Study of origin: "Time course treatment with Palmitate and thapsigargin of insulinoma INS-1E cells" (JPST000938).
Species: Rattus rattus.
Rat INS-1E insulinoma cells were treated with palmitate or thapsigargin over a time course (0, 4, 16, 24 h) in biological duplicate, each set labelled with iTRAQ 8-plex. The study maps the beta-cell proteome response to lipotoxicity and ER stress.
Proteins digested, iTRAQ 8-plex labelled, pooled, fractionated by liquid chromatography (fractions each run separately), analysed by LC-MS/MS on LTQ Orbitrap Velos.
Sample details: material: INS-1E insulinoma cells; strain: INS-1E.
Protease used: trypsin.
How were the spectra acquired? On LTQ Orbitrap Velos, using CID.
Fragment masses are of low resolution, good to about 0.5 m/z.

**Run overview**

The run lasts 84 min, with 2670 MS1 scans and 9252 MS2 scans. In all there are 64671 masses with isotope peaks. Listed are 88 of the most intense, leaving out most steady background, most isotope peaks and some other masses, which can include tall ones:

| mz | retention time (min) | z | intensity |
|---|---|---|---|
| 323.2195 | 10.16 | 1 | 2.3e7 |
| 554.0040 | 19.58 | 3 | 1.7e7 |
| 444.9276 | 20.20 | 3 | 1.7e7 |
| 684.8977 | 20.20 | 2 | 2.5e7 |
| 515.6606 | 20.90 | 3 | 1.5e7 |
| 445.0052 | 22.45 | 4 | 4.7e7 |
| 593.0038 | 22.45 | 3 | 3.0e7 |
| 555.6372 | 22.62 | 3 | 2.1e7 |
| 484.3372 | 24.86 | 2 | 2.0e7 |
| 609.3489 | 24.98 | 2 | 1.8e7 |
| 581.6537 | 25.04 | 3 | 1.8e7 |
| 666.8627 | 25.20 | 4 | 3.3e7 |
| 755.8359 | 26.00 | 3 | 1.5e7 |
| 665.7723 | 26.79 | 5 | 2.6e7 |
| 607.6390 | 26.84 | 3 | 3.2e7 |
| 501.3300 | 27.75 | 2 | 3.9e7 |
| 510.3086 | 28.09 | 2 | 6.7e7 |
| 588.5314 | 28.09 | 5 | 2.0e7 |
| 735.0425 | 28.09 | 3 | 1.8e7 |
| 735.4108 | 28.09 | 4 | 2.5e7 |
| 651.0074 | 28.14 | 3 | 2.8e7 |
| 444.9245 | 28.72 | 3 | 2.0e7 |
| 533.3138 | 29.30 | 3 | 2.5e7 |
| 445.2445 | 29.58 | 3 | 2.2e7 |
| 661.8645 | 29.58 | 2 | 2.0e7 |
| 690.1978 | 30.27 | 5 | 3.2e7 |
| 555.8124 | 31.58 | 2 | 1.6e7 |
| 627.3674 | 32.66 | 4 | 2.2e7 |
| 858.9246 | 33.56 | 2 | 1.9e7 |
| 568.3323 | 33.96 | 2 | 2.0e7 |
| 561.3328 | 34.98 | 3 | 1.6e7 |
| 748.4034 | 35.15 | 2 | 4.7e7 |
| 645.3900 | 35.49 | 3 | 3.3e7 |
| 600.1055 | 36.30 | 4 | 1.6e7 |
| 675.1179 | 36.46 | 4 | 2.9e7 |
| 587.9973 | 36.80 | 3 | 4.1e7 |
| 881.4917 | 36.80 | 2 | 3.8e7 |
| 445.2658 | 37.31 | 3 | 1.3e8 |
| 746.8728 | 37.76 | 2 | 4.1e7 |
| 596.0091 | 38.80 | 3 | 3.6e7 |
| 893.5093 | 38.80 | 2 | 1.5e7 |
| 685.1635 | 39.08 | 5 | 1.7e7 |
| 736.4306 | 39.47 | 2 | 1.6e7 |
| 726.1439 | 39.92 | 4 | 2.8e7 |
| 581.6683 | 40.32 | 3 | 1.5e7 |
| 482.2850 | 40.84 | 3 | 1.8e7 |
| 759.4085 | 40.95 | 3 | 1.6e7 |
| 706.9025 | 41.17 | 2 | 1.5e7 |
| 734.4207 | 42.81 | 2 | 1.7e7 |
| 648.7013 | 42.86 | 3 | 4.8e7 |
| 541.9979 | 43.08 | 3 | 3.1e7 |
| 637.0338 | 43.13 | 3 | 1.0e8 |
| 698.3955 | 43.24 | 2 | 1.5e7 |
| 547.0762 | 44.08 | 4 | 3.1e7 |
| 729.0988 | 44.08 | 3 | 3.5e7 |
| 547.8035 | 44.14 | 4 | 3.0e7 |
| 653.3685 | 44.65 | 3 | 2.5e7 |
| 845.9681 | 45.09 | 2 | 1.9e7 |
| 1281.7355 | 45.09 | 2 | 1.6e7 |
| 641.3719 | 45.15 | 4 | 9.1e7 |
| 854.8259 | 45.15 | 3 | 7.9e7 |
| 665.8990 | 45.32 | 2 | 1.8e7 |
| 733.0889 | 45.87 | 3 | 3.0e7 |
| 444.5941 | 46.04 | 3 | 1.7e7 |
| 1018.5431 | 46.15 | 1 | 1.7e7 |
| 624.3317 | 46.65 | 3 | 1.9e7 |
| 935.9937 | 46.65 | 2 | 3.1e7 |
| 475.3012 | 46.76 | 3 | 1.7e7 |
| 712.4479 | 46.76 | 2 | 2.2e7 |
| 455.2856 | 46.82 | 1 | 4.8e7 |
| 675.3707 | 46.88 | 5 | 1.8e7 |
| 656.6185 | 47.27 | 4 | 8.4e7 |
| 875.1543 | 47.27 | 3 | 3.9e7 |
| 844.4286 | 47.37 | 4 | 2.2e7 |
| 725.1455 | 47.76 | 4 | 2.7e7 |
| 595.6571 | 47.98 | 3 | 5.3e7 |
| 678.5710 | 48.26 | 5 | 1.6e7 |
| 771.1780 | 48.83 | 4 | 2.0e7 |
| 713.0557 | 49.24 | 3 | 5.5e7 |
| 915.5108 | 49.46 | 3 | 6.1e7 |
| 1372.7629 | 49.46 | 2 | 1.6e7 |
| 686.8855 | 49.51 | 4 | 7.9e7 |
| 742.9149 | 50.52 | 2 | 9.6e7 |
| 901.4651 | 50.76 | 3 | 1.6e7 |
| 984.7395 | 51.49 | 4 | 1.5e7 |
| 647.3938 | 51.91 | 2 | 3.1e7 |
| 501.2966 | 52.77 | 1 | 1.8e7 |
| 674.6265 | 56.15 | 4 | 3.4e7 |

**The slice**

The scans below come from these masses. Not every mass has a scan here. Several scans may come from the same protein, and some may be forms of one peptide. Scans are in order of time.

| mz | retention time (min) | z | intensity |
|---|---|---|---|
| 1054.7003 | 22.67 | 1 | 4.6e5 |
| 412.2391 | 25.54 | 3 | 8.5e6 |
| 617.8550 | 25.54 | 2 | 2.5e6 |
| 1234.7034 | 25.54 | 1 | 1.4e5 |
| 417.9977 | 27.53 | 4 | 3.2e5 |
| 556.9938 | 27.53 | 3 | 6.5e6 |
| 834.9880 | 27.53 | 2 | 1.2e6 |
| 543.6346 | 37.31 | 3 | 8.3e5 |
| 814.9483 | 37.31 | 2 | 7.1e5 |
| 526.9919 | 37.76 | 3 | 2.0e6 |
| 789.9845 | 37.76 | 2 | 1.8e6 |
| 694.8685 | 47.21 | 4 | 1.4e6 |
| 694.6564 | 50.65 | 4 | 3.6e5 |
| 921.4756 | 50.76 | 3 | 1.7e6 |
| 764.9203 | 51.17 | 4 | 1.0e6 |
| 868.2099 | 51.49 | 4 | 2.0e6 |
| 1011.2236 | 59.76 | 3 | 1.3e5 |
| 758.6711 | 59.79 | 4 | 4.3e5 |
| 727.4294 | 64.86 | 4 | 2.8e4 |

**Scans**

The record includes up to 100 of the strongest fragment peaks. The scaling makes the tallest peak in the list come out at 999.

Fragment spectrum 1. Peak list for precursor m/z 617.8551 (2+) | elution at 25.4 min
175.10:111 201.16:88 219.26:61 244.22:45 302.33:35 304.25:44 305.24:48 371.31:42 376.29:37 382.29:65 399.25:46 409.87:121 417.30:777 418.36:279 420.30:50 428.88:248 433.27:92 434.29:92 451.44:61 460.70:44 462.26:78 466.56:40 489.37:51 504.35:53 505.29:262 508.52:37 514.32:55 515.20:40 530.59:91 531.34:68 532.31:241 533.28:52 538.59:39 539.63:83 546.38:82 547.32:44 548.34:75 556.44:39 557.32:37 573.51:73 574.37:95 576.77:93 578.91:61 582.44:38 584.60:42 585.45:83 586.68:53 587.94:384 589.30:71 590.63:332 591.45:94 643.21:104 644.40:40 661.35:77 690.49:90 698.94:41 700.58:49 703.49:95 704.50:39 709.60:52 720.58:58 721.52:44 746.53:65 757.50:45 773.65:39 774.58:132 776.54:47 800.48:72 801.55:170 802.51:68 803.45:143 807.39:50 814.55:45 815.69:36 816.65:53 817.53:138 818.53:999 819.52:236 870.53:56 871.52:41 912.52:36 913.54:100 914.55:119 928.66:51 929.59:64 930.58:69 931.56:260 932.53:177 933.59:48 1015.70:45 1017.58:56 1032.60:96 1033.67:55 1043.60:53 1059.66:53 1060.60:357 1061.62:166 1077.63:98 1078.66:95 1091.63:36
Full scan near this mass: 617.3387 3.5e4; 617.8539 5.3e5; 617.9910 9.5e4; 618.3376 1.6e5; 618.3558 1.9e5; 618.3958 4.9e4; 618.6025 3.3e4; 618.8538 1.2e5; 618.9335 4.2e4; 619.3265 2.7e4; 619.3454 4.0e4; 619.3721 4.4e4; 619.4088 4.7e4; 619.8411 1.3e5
Ions assigned:
- y1, 175.10
- y2, 304.25
- y3, 417.30
- y4, 532.31
- y5, 661.35
- y6, 817.53
- b1, 418.36
- b2, 574.37
- b3, 703.49
- b4, 818.53
- b5, 931.56
- b6, 1060.60
- y3-H2O, 399.25
- y4-H2O, 514.32
- b2-H2O, 556.44
- b4-NH3, 801.55
- b5-H2O, 913.54
- b5-NH3, 914.55
- b6-NH3, 1043.60
- a2, 546.38
- a6, 1032.60
- y4 M+1, 533.28
- b3 M+1, 704.50
- b4-NH3 M+1, 802.51
- b4 M+1, 819.52
- b5 M+1, 932.53
- b6 M+1, 1061.62
Putative IDs:
1. (+304.21)-LREDLER (0.85)
2. anything else (0.15)
From: Small ribosomal subunit protein uS13 (Rps18, P62271, Rattus norvegicus)

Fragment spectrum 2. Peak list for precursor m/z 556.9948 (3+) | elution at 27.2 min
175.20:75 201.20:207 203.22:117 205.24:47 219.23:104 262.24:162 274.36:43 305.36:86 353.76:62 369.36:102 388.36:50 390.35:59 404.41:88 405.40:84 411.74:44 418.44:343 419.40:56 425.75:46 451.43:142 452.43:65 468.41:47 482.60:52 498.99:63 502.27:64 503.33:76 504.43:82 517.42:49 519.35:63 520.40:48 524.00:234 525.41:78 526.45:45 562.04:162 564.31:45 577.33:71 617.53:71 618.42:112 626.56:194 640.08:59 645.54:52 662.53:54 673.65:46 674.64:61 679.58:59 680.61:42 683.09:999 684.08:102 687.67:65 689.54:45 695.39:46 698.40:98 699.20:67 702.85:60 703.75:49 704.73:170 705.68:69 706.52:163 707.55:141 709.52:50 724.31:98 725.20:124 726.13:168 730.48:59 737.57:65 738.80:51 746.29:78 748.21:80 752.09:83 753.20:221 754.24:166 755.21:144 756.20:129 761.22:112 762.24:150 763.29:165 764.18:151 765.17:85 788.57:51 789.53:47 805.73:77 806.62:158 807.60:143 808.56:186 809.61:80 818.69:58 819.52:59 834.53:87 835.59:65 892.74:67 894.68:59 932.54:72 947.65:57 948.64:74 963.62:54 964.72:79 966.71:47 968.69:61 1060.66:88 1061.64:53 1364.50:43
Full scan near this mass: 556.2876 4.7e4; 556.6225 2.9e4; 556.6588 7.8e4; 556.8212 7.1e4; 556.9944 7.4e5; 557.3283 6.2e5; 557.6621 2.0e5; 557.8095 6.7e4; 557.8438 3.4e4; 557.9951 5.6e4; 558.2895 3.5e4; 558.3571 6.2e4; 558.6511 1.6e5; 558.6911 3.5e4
Ions assigned:
- y1, 175.20
- y3, 706.52
- y5, 964.72
- y7 2+, 562.04
- y8 2+, 626.56
- b3, 618.42
- b5, 834.53
- b6, 963.62
- b7 2+, 698.40
- b8 2+, 748.21
- a1, 390.35
- a2, 519.35
- y4 2+ or b1, 418.44
Putative IDs:
1. (+304.21)-LEASEEK(+304.21)VR (0.99)
From: Histidine--tRNA ligase, cytoplasmic (Hars1, Q4QQV4, Rattus norvegicus)

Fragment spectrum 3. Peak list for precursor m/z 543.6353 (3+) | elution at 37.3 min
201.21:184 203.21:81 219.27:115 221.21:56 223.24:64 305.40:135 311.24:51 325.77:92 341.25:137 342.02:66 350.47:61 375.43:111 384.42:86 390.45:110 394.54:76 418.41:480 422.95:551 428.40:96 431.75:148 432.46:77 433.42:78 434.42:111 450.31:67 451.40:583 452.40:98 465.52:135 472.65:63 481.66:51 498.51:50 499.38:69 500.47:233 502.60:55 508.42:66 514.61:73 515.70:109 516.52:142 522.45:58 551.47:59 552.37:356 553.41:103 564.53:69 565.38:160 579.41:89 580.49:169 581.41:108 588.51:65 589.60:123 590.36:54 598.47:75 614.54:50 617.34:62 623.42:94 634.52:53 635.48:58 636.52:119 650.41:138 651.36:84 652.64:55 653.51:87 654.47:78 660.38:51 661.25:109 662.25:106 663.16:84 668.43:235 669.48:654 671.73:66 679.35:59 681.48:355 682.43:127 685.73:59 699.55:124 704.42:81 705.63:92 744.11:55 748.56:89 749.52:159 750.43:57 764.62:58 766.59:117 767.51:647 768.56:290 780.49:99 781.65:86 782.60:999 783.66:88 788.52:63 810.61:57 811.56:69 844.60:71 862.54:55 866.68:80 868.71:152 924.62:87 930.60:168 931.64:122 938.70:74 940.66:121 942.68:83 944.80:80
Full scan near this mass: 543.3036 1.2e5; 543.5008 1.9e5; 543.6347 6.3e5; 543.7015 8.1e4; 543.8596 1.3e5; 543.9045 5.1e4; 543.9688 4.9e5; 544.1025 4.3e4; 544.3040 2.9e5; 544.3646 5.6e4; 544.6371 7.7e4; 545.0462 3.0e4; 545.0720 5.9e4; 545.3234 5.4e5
Ions assigned:
- y1, 451.40
- y2, 552.37
- y3, 699.55
- y4, 862.54
- y4 2+, 431.75
- y7 2+, 598.47
- b3, 668.43
- b4, 767.51
- b4 2+, 384.42
- b5, 930.60
- y1-H2O, 433.42
- y3-H2O, 681.48
- y4-H2O 2+, 422.95
- b3-H2O, 650.41
- b4-H2O, 749.52
- b4-H2O 2+, 375.43
- y1 M+1, 452.40
- b4-H2O M+1, 750.43
- b4 M+1, 768.56
- b5 M+1, 931.64
Putative IDs:
1. (+304.21)-EFSVYM(+15.99)TK(+304.21) (0.90)
From: Aspartate aminotransferase, mitochondrial (Got2, P00507, Rattus norvegicus)

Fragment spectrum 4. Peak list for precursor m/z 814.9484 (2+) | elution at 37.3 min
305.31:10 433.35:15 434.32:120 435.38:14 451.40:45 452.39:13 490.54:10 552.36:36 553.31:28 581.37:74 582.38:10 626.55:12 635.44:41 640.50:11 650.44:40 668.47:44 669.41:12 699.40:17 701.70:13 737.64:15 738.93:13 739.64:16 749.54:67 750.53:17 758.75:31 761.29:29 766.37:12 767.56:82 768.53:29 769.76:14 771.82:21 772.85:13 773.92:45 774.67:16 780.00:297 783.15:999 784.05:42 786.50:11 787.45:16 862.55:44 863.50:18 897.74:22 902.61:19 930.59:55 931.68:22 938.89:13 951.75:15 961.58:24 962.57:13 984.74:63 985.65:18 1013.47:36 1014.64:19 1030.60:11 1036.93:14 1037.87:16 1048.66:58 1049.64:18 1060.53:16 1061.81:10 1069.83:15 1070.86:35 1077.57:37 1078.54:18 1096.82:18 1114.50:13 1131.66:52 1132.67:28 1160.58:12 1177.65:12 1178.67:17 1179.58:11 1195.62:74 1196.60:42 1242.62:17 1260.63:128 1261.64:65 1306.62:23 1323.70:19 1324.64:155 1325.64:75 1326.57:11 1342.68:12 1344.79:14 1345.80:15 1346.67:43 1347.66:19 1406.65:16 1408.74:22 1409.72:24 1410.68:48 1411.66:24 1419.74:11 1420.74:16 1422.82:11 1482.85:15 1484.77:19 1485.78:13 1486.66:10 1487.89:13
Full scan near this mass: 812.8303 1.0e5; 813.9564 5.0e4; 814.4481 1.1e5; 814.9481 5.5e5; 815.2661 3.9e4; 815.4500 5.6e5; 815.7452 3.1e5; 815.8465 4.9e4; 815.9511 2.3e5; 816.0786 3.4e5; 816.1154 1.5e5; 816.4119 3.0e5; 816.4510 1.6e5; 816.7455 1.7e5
The same neutral mass as scan 3, at another charge and at about the same time. Shared peaks include scan 3's b3, b4, b5, y1, y2 and y4.
Ions assigned:
- y1, 451.40
- y2, 552.36
- y4, 862.55
- y5, 961.58
- y6, 1048.66
- y7, 1195.62
- b1, 434.32
- b2, 581.37
- b3, 668.47
- b4, 767.56
- b5, 930.59
- b6, 1077.57
- b3-H2O, 650.44
- b4-H2O, 749.54
- b1 M+1, 435.38
- y1 M+1, 452.39
- b2 M+1, 582.38
- b3 M+1, 669.41
- b4-H2O M+1, 750.53
- b4 M+1, 768.53
- y4 M+1, 863.50
- b5 M+1, 931.68
- y5 M+1, 962.57
- y6 M+1, 1049.64
- b6 M+1, 1078.54
- y7 M+1, 1196.60
Putative IDs:
1. (+304.21)-EFSVYM(+15.99)TK(+304.21) (0.99)
From: Aspartate aminotransferase, mitochondrial (Got2, P00507, Rattus norvegicus)

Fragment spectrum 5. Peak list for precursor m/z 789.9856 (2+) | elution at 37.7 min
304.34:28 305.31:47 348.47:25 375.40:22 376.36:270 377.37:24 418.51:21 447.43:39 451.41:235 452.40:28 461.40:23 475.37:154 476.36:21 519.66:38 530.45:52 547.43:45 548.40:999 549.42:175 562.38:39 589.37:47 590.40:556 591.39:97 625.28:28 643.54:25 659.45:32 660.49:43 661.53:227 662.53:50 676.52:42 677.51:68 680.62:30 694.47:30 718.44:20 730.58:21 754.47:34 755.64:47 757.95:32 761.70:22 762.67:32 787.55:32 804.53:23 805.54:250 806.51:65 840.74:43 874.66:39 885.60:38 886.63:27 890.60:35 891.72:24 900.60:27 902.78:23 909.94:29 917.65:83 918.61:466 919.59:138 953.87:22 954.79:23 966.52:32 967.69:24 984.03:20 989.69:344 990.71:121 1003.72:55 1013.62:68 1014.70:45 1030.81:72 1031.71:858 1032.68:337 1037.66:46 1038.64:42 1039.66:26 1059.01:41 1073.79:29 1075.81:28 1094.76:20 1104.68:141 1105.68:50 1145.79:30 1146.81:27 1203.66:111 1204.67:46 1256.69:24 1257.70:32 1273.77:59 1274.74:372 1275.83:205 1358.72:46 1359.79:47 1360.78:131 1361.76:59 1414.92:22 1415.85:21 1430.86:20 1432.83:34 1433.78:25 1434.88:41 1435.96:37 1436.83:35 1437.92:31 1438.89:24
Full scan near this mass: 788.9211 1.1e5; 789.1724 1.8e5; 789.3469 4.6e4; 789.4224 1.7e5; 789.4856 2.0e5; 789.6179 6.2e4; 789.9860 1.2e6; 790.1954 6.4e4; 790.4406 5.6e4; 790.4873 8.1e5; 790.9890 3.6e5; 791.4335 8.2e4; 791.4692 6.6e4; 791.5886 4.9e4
Ions assigned:
- y1, 451.41
- y2, 548.40
- y3, 661.53
- y6, 989.69
- y7, 1104.68
- y8, 1203.66
- b1, 376.36
- b2, 475.37
- b3, 590.40
- b4, 677.51
- b5, 805.54
- b6, 918.61
- b7, 1031.71
- y2-H2O, 530.45
- y3-H2O, 643.54
- y5-NH3, 885.60
- b4-H2O, 659.45
- b5-H2O, 787.55
- b6-H2O, 900.60
- b7-H2O, 1013.62
- a2, 447.43
- a3, 562.38
- a6, 890.60
- a7, 1003.72
- b1 M+1, 377.37
- y1 M+1, 452.40
- b2 M+1, 476.36
- y2 M+1, 549.42
- b3 M+1, 591.39
- y3 M+1, 662.53
- b5 M+1, 806.51
- y5-NH3 M+1, 886.63
- b6 M+1, 919.59
- y6 M+1, 990.71
- b7 M+1, 1032.68
- y7 M+1, 1105.68
- y8 M+1, 1204.67
Putative IDs:
1. (+304.21)-AVDSQILPK(+304.21) (0.99)
From: Large ribosomal subunit protein eL6 (Rpl6, P21533, Rattus norvegicus)

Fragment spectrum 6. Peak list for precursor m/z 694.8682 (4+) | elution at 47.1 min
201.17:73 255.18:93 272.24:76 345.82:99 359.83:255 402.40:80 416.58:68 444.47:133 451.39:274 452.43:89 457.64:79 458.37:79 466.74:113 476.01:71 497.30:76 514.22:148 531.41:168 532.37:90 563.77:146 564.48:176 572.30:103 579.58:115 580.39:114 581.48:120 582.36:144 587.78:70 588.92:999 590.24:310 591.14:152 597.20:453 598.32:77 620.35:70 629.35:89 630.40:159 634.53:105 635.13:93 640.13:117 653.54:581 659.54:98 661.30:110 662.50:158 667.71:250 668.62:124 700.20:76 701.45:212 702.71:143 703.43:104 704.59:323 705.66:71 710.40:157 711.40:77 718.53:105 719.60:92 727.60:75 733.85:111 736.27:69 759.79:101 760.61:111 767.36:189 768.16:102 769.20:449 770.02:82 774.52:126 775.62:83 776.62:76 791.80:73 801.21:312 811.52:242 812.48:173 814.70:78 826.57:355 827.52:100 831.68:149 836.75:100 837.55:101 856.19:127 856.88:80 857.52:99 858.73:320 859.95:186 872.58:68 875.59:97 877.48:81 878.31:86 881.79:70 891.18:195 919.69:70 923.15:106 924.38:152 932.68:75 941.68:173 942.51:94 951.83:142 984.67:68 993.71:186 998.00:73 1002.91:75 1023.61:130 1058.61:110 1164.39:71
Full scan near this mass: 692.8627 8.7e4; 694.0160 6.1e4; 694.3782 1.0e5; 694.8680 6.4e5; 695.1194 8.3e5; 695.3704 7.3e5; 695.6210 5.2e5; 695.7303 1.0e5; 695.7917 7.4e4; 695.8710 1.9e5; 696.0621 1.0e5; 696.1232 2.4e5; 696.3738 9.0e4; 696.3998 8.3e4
Ions assigned:
- y2, 272.24
- y4, 514.22
- y5, 661.30
- y6, 774.52
- y7, 875.59
- y12 2+, 736.27
- y13 2+, 801.21
- y14 2+, 858.73
- y15 2+, 923.15
- b4, 718.53
- b4 2+, 359.83
- b5, 831.68
- b6, 932.68
- b6 2+, 466.74
- b7 2+, 531.41
- b8 2+, 588.92
- b9 2+, 653.54
- b11 2+, 767.36
- b13 3+, 597.20
- b14 2+, 951.83
- b16 2+, 1058.61
- y2-NH3, 255.18
- y4-NH3, 497.30
- b3-NH3, 572.30
Putative IDs:
1. (+304.21)-RAGELTEDEVERVITIM(+15.99)QNPR (0.99)
From: Small ribosomal subunit protein uS13 (Rps18, P62271, Rattus norvegicus)

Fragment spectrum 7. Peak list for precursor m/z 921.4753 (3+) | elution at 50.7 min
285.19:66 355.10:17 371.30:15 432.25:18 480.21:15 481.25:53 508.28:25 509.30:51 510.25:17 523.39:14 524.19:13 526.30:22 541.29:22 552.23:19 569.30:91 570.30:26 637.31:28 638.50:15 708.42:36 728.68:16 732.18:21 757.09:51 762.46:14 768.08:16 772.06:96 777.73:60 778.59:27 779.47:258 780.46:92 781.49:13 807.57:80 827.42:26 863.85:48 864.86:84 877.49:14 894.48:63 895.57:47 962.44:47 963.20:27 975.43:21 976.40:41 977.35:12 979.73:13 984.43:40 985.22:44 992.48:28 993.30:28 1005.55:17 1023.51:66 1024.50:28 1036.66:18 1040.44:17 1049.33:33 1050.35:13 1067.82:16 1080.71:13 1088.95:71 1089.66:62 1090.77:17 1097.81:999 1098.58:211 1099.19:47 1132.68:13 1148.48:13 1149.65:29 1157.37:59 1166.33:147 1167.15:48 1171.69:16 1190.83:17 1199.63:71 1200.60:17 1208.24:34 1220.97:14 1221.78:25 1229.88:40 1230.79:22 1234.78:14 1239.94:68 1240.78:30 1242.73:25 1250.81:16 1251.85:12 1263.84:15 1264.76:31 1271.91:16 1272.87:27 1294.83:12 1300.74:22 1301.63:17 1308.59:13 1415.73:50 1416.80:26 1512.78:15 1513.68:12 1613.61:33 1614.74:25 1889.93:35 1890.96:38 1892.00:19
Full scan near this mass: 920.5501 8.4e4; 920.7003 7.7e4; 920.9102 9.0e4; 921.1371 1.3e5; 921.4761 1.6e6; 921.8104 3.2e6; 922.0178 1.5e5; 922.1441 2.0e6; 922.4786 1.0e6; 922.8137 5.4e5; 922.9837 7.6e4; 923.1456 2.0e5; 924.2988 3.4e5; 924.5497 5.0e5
Ions assigned:
- y11, 1149.65
- b11 2+, 757.09
- b12 2+, 807.57
- y3-H2O, 285.19
- y9-NH3, 962.44
- y15-H2O 2+, 772.06
- y17-H2O 2+, 864.86
Putative IDs:
1. (+304.21)-VRSQLQGEPRGTLGAQENM(+15.99)SAGR (0.80)
2. anything else (0.20)
From: RCG21179, isoform CRA_a (rCG_21179, A6J0F9, Rattus norvegicus), if the peptide is right

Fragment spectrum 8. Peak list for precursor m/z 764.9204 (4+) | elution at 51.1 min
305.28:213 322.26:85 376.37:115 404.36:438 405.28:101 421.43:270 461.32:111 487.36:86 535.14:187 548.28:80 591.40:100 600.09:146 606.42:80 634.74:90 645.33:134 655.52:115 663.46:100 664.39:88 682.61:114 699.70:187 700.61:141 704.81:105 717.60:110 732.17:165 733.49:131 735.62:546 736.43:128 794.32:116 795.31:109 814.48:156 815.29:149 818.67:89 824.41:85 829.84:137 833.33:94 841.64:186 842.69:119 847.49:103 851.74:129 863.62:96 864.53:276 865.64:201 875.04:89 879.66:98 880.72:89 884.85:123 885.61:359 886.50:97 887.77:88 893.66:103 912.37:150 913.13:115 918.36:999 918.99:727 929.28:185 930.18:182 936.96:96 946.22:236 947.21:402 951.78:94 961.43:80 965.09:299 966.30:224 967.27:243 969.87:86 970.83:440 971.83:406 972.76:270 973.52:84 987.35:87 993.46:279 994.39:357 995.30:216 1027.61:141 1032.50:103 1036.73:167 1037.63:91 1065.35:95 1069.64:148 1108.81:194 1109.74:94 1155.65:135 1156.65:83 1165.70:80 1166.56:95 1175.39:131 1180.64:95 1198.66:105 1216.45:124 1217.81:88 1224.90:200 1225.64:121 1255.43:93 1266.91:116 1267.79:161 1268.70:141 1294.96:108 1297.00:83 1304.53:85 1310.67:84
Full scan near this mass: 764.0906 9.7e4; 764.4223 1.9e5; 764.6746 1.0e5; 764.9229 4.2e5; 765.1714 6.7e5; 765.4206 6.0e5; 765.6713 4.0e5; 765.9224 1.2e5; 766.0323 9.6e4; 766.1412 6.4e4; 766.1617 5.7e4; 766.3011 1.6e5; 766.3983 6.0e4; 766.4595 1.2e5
Ions assigned:
- y2, 322.26
- y4, 841.64
- y5, 970.83
- y6, 1069.64
- y10 2+, 735.62
- y11 2+, 951.78
- y17 3+, 885.61
- b1, 404.36
- b3, 606.42
- b5, 864.53
- b6, 1027.61
- b7, 1155.65
- b12 2+, 994.39
- b14 2+, 1108.81
- b17 3+, 961.43
- y2-NH3, 305.28
- a1, 376.37
- b1 M+1, 405.28
- y4 M+1, 842.69
- b7 M+1, 1156.65
Putative IDs:
1. (+304.21)-VTTEEYQK(+304.21)AAEEVESK(+304.21)FR (0.99)
From: Coiled-coil-helix-coiled-coil-helix domain containing 3 (Chchd3, A0A8I6AD55, Rattus norvegicus)

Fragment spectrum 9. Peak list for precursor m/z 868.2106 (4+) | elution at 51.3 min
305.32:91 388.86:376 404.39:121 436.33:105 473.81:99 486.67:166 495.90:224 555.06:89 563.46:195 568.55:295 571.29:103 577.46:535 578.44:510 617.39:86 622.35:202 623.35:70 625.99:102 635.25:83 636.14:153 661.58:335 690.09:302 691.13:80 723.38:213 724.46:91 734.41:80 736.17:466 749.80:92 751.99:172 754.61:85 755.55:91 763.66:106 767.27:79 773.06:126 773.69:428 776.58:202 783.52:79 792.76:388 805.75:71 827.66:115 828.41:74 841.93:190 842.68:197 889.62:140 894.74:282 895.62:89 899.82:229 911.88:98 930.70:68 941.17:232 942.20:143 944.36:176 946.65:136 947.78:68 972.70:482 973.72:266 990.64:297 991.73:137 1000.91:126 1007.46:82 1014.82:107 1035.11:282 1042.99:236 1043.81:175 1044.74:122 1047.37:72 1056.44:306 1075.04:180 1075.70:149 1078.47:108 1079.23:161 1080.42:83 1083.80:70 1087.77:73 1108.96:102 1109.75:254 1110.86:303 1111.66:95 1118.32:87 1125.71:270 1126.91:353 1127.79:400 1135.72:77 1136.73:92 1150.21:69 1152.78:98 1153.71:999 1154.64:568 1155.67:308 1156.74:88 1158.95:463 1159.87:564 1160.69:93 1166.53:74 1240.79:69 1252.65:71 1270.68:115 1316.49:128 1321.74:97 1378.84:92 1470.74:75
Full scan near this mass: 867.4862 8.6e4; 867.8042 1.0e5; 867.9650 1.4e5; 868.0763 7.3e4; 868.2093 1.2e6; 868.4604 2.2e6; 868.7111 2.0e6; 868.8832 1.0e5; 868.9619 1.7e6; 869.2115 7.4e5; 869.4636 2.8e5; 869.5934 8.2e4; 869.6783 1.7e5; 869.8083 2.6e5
Ions assigned:
- y3, 436.33
- y5, 622.35
- y6, 723.38
- y8, 1270.68
- y8 2+, 636.14
- y10, 1470.74
- y10 2+, 736.17
- y11 2+, 792.76
- y12 2+, 841.93
- y13 2+, 899.82
- y16 2+, 1075.04
- y17 2+, 1110.86
- y18 2+, 1158.95
- y19 2+, 1240.79
- b1, 404.39
- b4, 776.58
- b4 2+, 388.86
- b5, 889.62
- b6, 990.64
- b6 2+, 495.90
- b7, 1153.71
- b7 2+, 577.46
- b8 2+, 625.99
- b9, 1321.74
- b10, 1378.84
- b10 2+, 690.09
- b11 2+, 763.66
- b13 2+, 894.74
- b15 2+, 1000.91
- y8-H2O, 1252.65
- y18-H2O 2+, 1150.21
- b7-H2O, 1135.72
- b7-NH3, 1136.73
- b3 or b9 2+, 661.58
- b6-H2O or y14 2+, 972.70
- y5 M+1, 623.35
- y6 M+1, 724.46
- b6 M+1, 991.73
- b7 M+1, 1154.64
Putative IDs:
1. (+304.21)-VRTDITYPAGFM(+15.99)DVISIDK(+304.21)TGENFR (0.99)
From: Small ribosomal subunit protein eS4 (Rps4x, P62703, Rattus norvegicus)

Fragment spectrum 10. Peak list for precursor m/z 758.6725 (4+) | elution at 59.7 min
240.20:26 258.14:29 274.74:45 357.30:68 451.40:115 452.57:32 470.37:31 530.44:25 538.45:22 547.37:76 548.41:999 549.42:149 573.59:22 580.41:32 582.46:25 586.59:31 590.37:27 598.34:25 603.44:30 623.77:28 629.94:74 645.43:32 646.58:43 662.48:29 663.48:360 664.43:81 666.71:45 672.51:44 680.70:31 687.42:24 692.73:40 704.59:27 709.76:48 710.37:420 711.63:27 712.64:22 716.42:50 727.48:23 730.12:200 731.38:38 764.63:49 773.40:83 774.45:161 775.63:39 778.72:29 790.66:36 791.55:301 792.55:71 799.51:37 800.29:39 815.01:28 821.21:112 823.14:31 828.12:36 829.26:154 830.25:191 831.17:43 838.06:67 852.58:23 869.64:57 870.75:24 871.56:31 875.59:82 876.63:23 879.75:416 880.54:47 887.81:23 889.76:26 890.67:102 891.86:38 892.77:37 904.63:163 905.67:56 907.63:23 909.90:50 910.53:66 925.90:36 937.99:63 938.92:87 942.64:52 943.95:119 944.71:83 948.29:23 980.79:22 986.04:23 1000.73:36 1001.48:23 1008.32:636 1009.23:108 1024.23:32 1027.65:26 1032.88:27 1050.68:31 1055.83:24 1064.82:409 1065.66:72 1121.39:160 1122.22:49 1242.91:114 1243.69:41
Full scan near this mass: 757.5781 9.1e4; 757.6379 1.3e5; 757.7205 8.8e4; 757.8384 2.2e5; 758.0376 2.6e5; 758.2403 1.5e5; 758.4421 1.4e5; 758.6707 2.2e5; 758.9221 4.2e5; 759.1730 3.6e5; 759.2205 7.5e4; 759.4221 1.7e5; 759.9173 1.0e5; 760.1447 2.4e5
Ions assigned:
- y1, 451.40
- y2, 548.41
- y3, 663.48
- y4, 791.55
- y5, 904.63
- b3, 590.37
- b5, 852.58
- b11 2+, 730.12
- b12 2+, 773.40
- b13 2+, 830.25
- b14 2+, 879.75
- b15 2+, 943.95
- b16 2+, 1008.32
- b17 2+, 1064.82
- b18 2+, 1121.39
- b20 2+, 1242.91
- y2-H2O, 530.44
- y3-H2O, 645.43
- y4-NH3, 774.45
- b13-H2O 2+, 821.21
- y1 M+1, 452.57
- y2 M+1, 549.42
- y3 M+1, 664.43
- y4-NH3 M+1, 775.63
- y4 M+1, 792.55
- y5 M+1, 905.67
Putative IDs:
1. (+304.21)-IGDYVQQHGGVSLVEQLLQDPK(+304.21) (0.99)
From: Histidine--tRNA ligase, cytoplasmic (Hars1, Q4QQV4, Rattus norvegicus)

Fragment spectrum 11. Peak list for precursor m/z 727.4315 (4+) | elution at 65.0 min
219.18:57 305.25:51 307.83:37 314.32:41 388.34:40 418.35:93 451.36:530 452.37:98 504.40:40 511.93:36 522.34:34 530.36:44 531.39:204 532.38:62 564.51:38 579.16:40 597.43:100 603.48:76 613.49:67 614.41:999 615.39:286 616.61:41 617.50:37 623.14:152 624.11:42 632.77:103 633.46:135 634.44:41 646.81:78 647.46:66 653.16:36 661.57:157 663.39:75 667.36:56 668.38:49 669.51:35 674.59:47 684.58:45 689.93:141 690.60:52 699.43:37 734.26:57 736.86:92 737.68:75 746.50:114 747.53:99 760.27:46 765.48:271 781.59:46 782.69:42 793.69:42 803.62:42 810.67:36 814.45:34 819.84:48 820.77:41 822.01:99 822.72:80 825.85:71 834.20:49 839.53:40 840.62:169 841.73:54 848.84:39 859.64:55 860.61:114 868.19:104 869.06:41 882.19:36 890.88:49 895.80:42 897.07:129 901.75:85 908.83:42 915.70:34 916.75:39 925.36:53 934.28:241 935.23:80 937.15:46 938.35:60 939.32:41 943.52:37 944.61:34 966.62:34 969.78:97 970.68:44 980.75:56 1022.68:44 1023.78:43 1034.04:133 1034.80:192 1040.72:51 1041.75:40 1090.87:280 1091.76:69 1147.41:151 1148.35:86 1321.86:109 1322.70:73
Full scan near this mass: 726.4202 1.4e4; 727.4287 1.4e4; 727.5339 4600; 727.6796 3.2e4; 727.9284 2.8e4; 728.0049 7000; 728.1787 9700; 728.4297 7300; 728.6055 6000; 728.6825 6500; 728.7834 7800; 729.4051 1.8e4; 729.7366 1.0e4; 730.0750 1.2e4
Ions assigned:
- y1, 451.36
- y2, 614.41
- y4, 840.62
- y6, 1040.72
- y8 2+, 793.69
- y9 2+, 822.01
- b1, 418.35
- b2, 531.39
- b5, 860.61
- b8 2+, 632.77
- b9, 1321.86
- b9 2+, 661.57
- b11 2+, 934.28
- b13 2+, 1034.04
- b14 2+, 1090.87
- b15 2+, 1147.41
- y6-H2O, 1022.68
- y2-NH3 or b7 2+, 597.43
- b12 2+ or y5, 969.78
- y1 M+1, 452.37
- b2 M+1, 532.38
- y2 M+1, 615.39
- y4 M+1, 841.73
- y6 M+1, 1041.75
- b9 M+1, 1322.70
Putative IDs:
1. (+304.21)-LISELW(+31.99)DAGIK(+304.21)AELLYK(+304.21) (0.85)
2. anything else (0.15)
From: Histidine--tRNA ligase, cytoplasmic (Hars1, Q4QQV4, Rattus norvegicus)

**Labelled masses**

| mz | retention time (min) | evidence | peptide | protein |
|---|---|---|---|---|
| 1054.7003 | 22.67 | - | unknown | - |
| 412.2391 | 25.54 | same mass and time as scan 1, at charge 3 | (+304.21)-LREDLER | Rps18 |
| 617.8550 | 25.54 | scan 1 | (+304.21)-LREDLER | Rps18 |
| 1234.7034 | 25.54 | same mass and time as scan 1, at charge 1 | (+304.21)-LREDLER | Rps18 |
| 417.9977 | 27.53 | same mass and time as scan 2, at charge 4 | (+304.21)-LEASEEK(+304.21)VR | Hars1 |
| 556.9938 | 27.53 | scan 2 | (+304.21)-LEASEEK(+304.21)VR | Hars1 |
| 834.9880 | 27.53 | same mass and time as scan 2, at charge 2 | (+304.21)-LEASEEK(+304.21)VR | Hars1 |
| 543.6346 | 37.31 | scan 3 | (+304.21)-EFSVYM(+15.99)TK(+304.21) | Got2 |
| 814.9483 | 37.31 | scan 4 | (+304.21)-EFSVYM(+15.99)TK(+304.21) | Got2 |
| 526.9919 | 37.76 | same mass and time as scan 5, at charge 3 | (+304.21)-AVDSQILPK(+304.21) | Rpl6 |
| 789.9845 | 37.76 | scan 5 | (+304.21)-AVDSQILPK(+304.21) | Rpl6 |
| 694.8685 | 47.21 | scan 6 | (+304.21)-RAGELTEDEVERVITIM(+15.99)QNPR | Rps18 |
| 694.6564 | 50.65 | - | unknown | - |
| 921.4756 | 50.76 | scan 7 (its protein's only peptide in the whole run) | (+304.21)-VRSQLQGEPRGTLGAQENM(+15.99)SAGR (uncertain) | RCG21179, isoform CRA_a (A6J0F9), if the peptide is right (rests on one peptide) |
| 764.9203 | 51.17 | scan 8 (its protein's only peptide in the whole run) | (+304.21)-VTTEEYQK(+304.21)AAEEVESK(+304.21)FR | Chchd3 (rests on one peptide) |
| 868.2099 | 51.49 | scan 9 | (+304.21)-VRTDITYPAGFM(+15.99)DVISIDK(+304.21)TGENFR | Rps4x |
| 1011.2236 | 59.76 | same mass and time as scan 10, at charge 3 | (+304.21)-IGDYVQQHGGVSLVEQLLQDPK(+304.21) | Hars1 |
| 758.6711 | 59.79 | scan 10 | (+304.21)-IGDYVQQHGGVSLVEQLLQDPK(+304.21) | Hars1 |
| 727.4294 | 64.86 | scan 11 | (+304.21)-LISELW(+31.99)DAGIK(+304.21)AELLYK(+304.21) | Hars1 |

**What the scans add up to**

- Scans 1 and 6: 2 peptides of Small ribosomal subunit protein uS13 (Rps18, P62271, Rattus norvegicus). These scans cover residues 55-75 and 107-113 of its 152 residues.
- Scans 2, 10 and 11: 3 peptides of Histidine--tRNA ligase, cytoplasmic (Hars1, Q4QQV4, Rattus norvegicus). These scans cover residues 267-288, 397-405 and 427-443 of its 508 residues.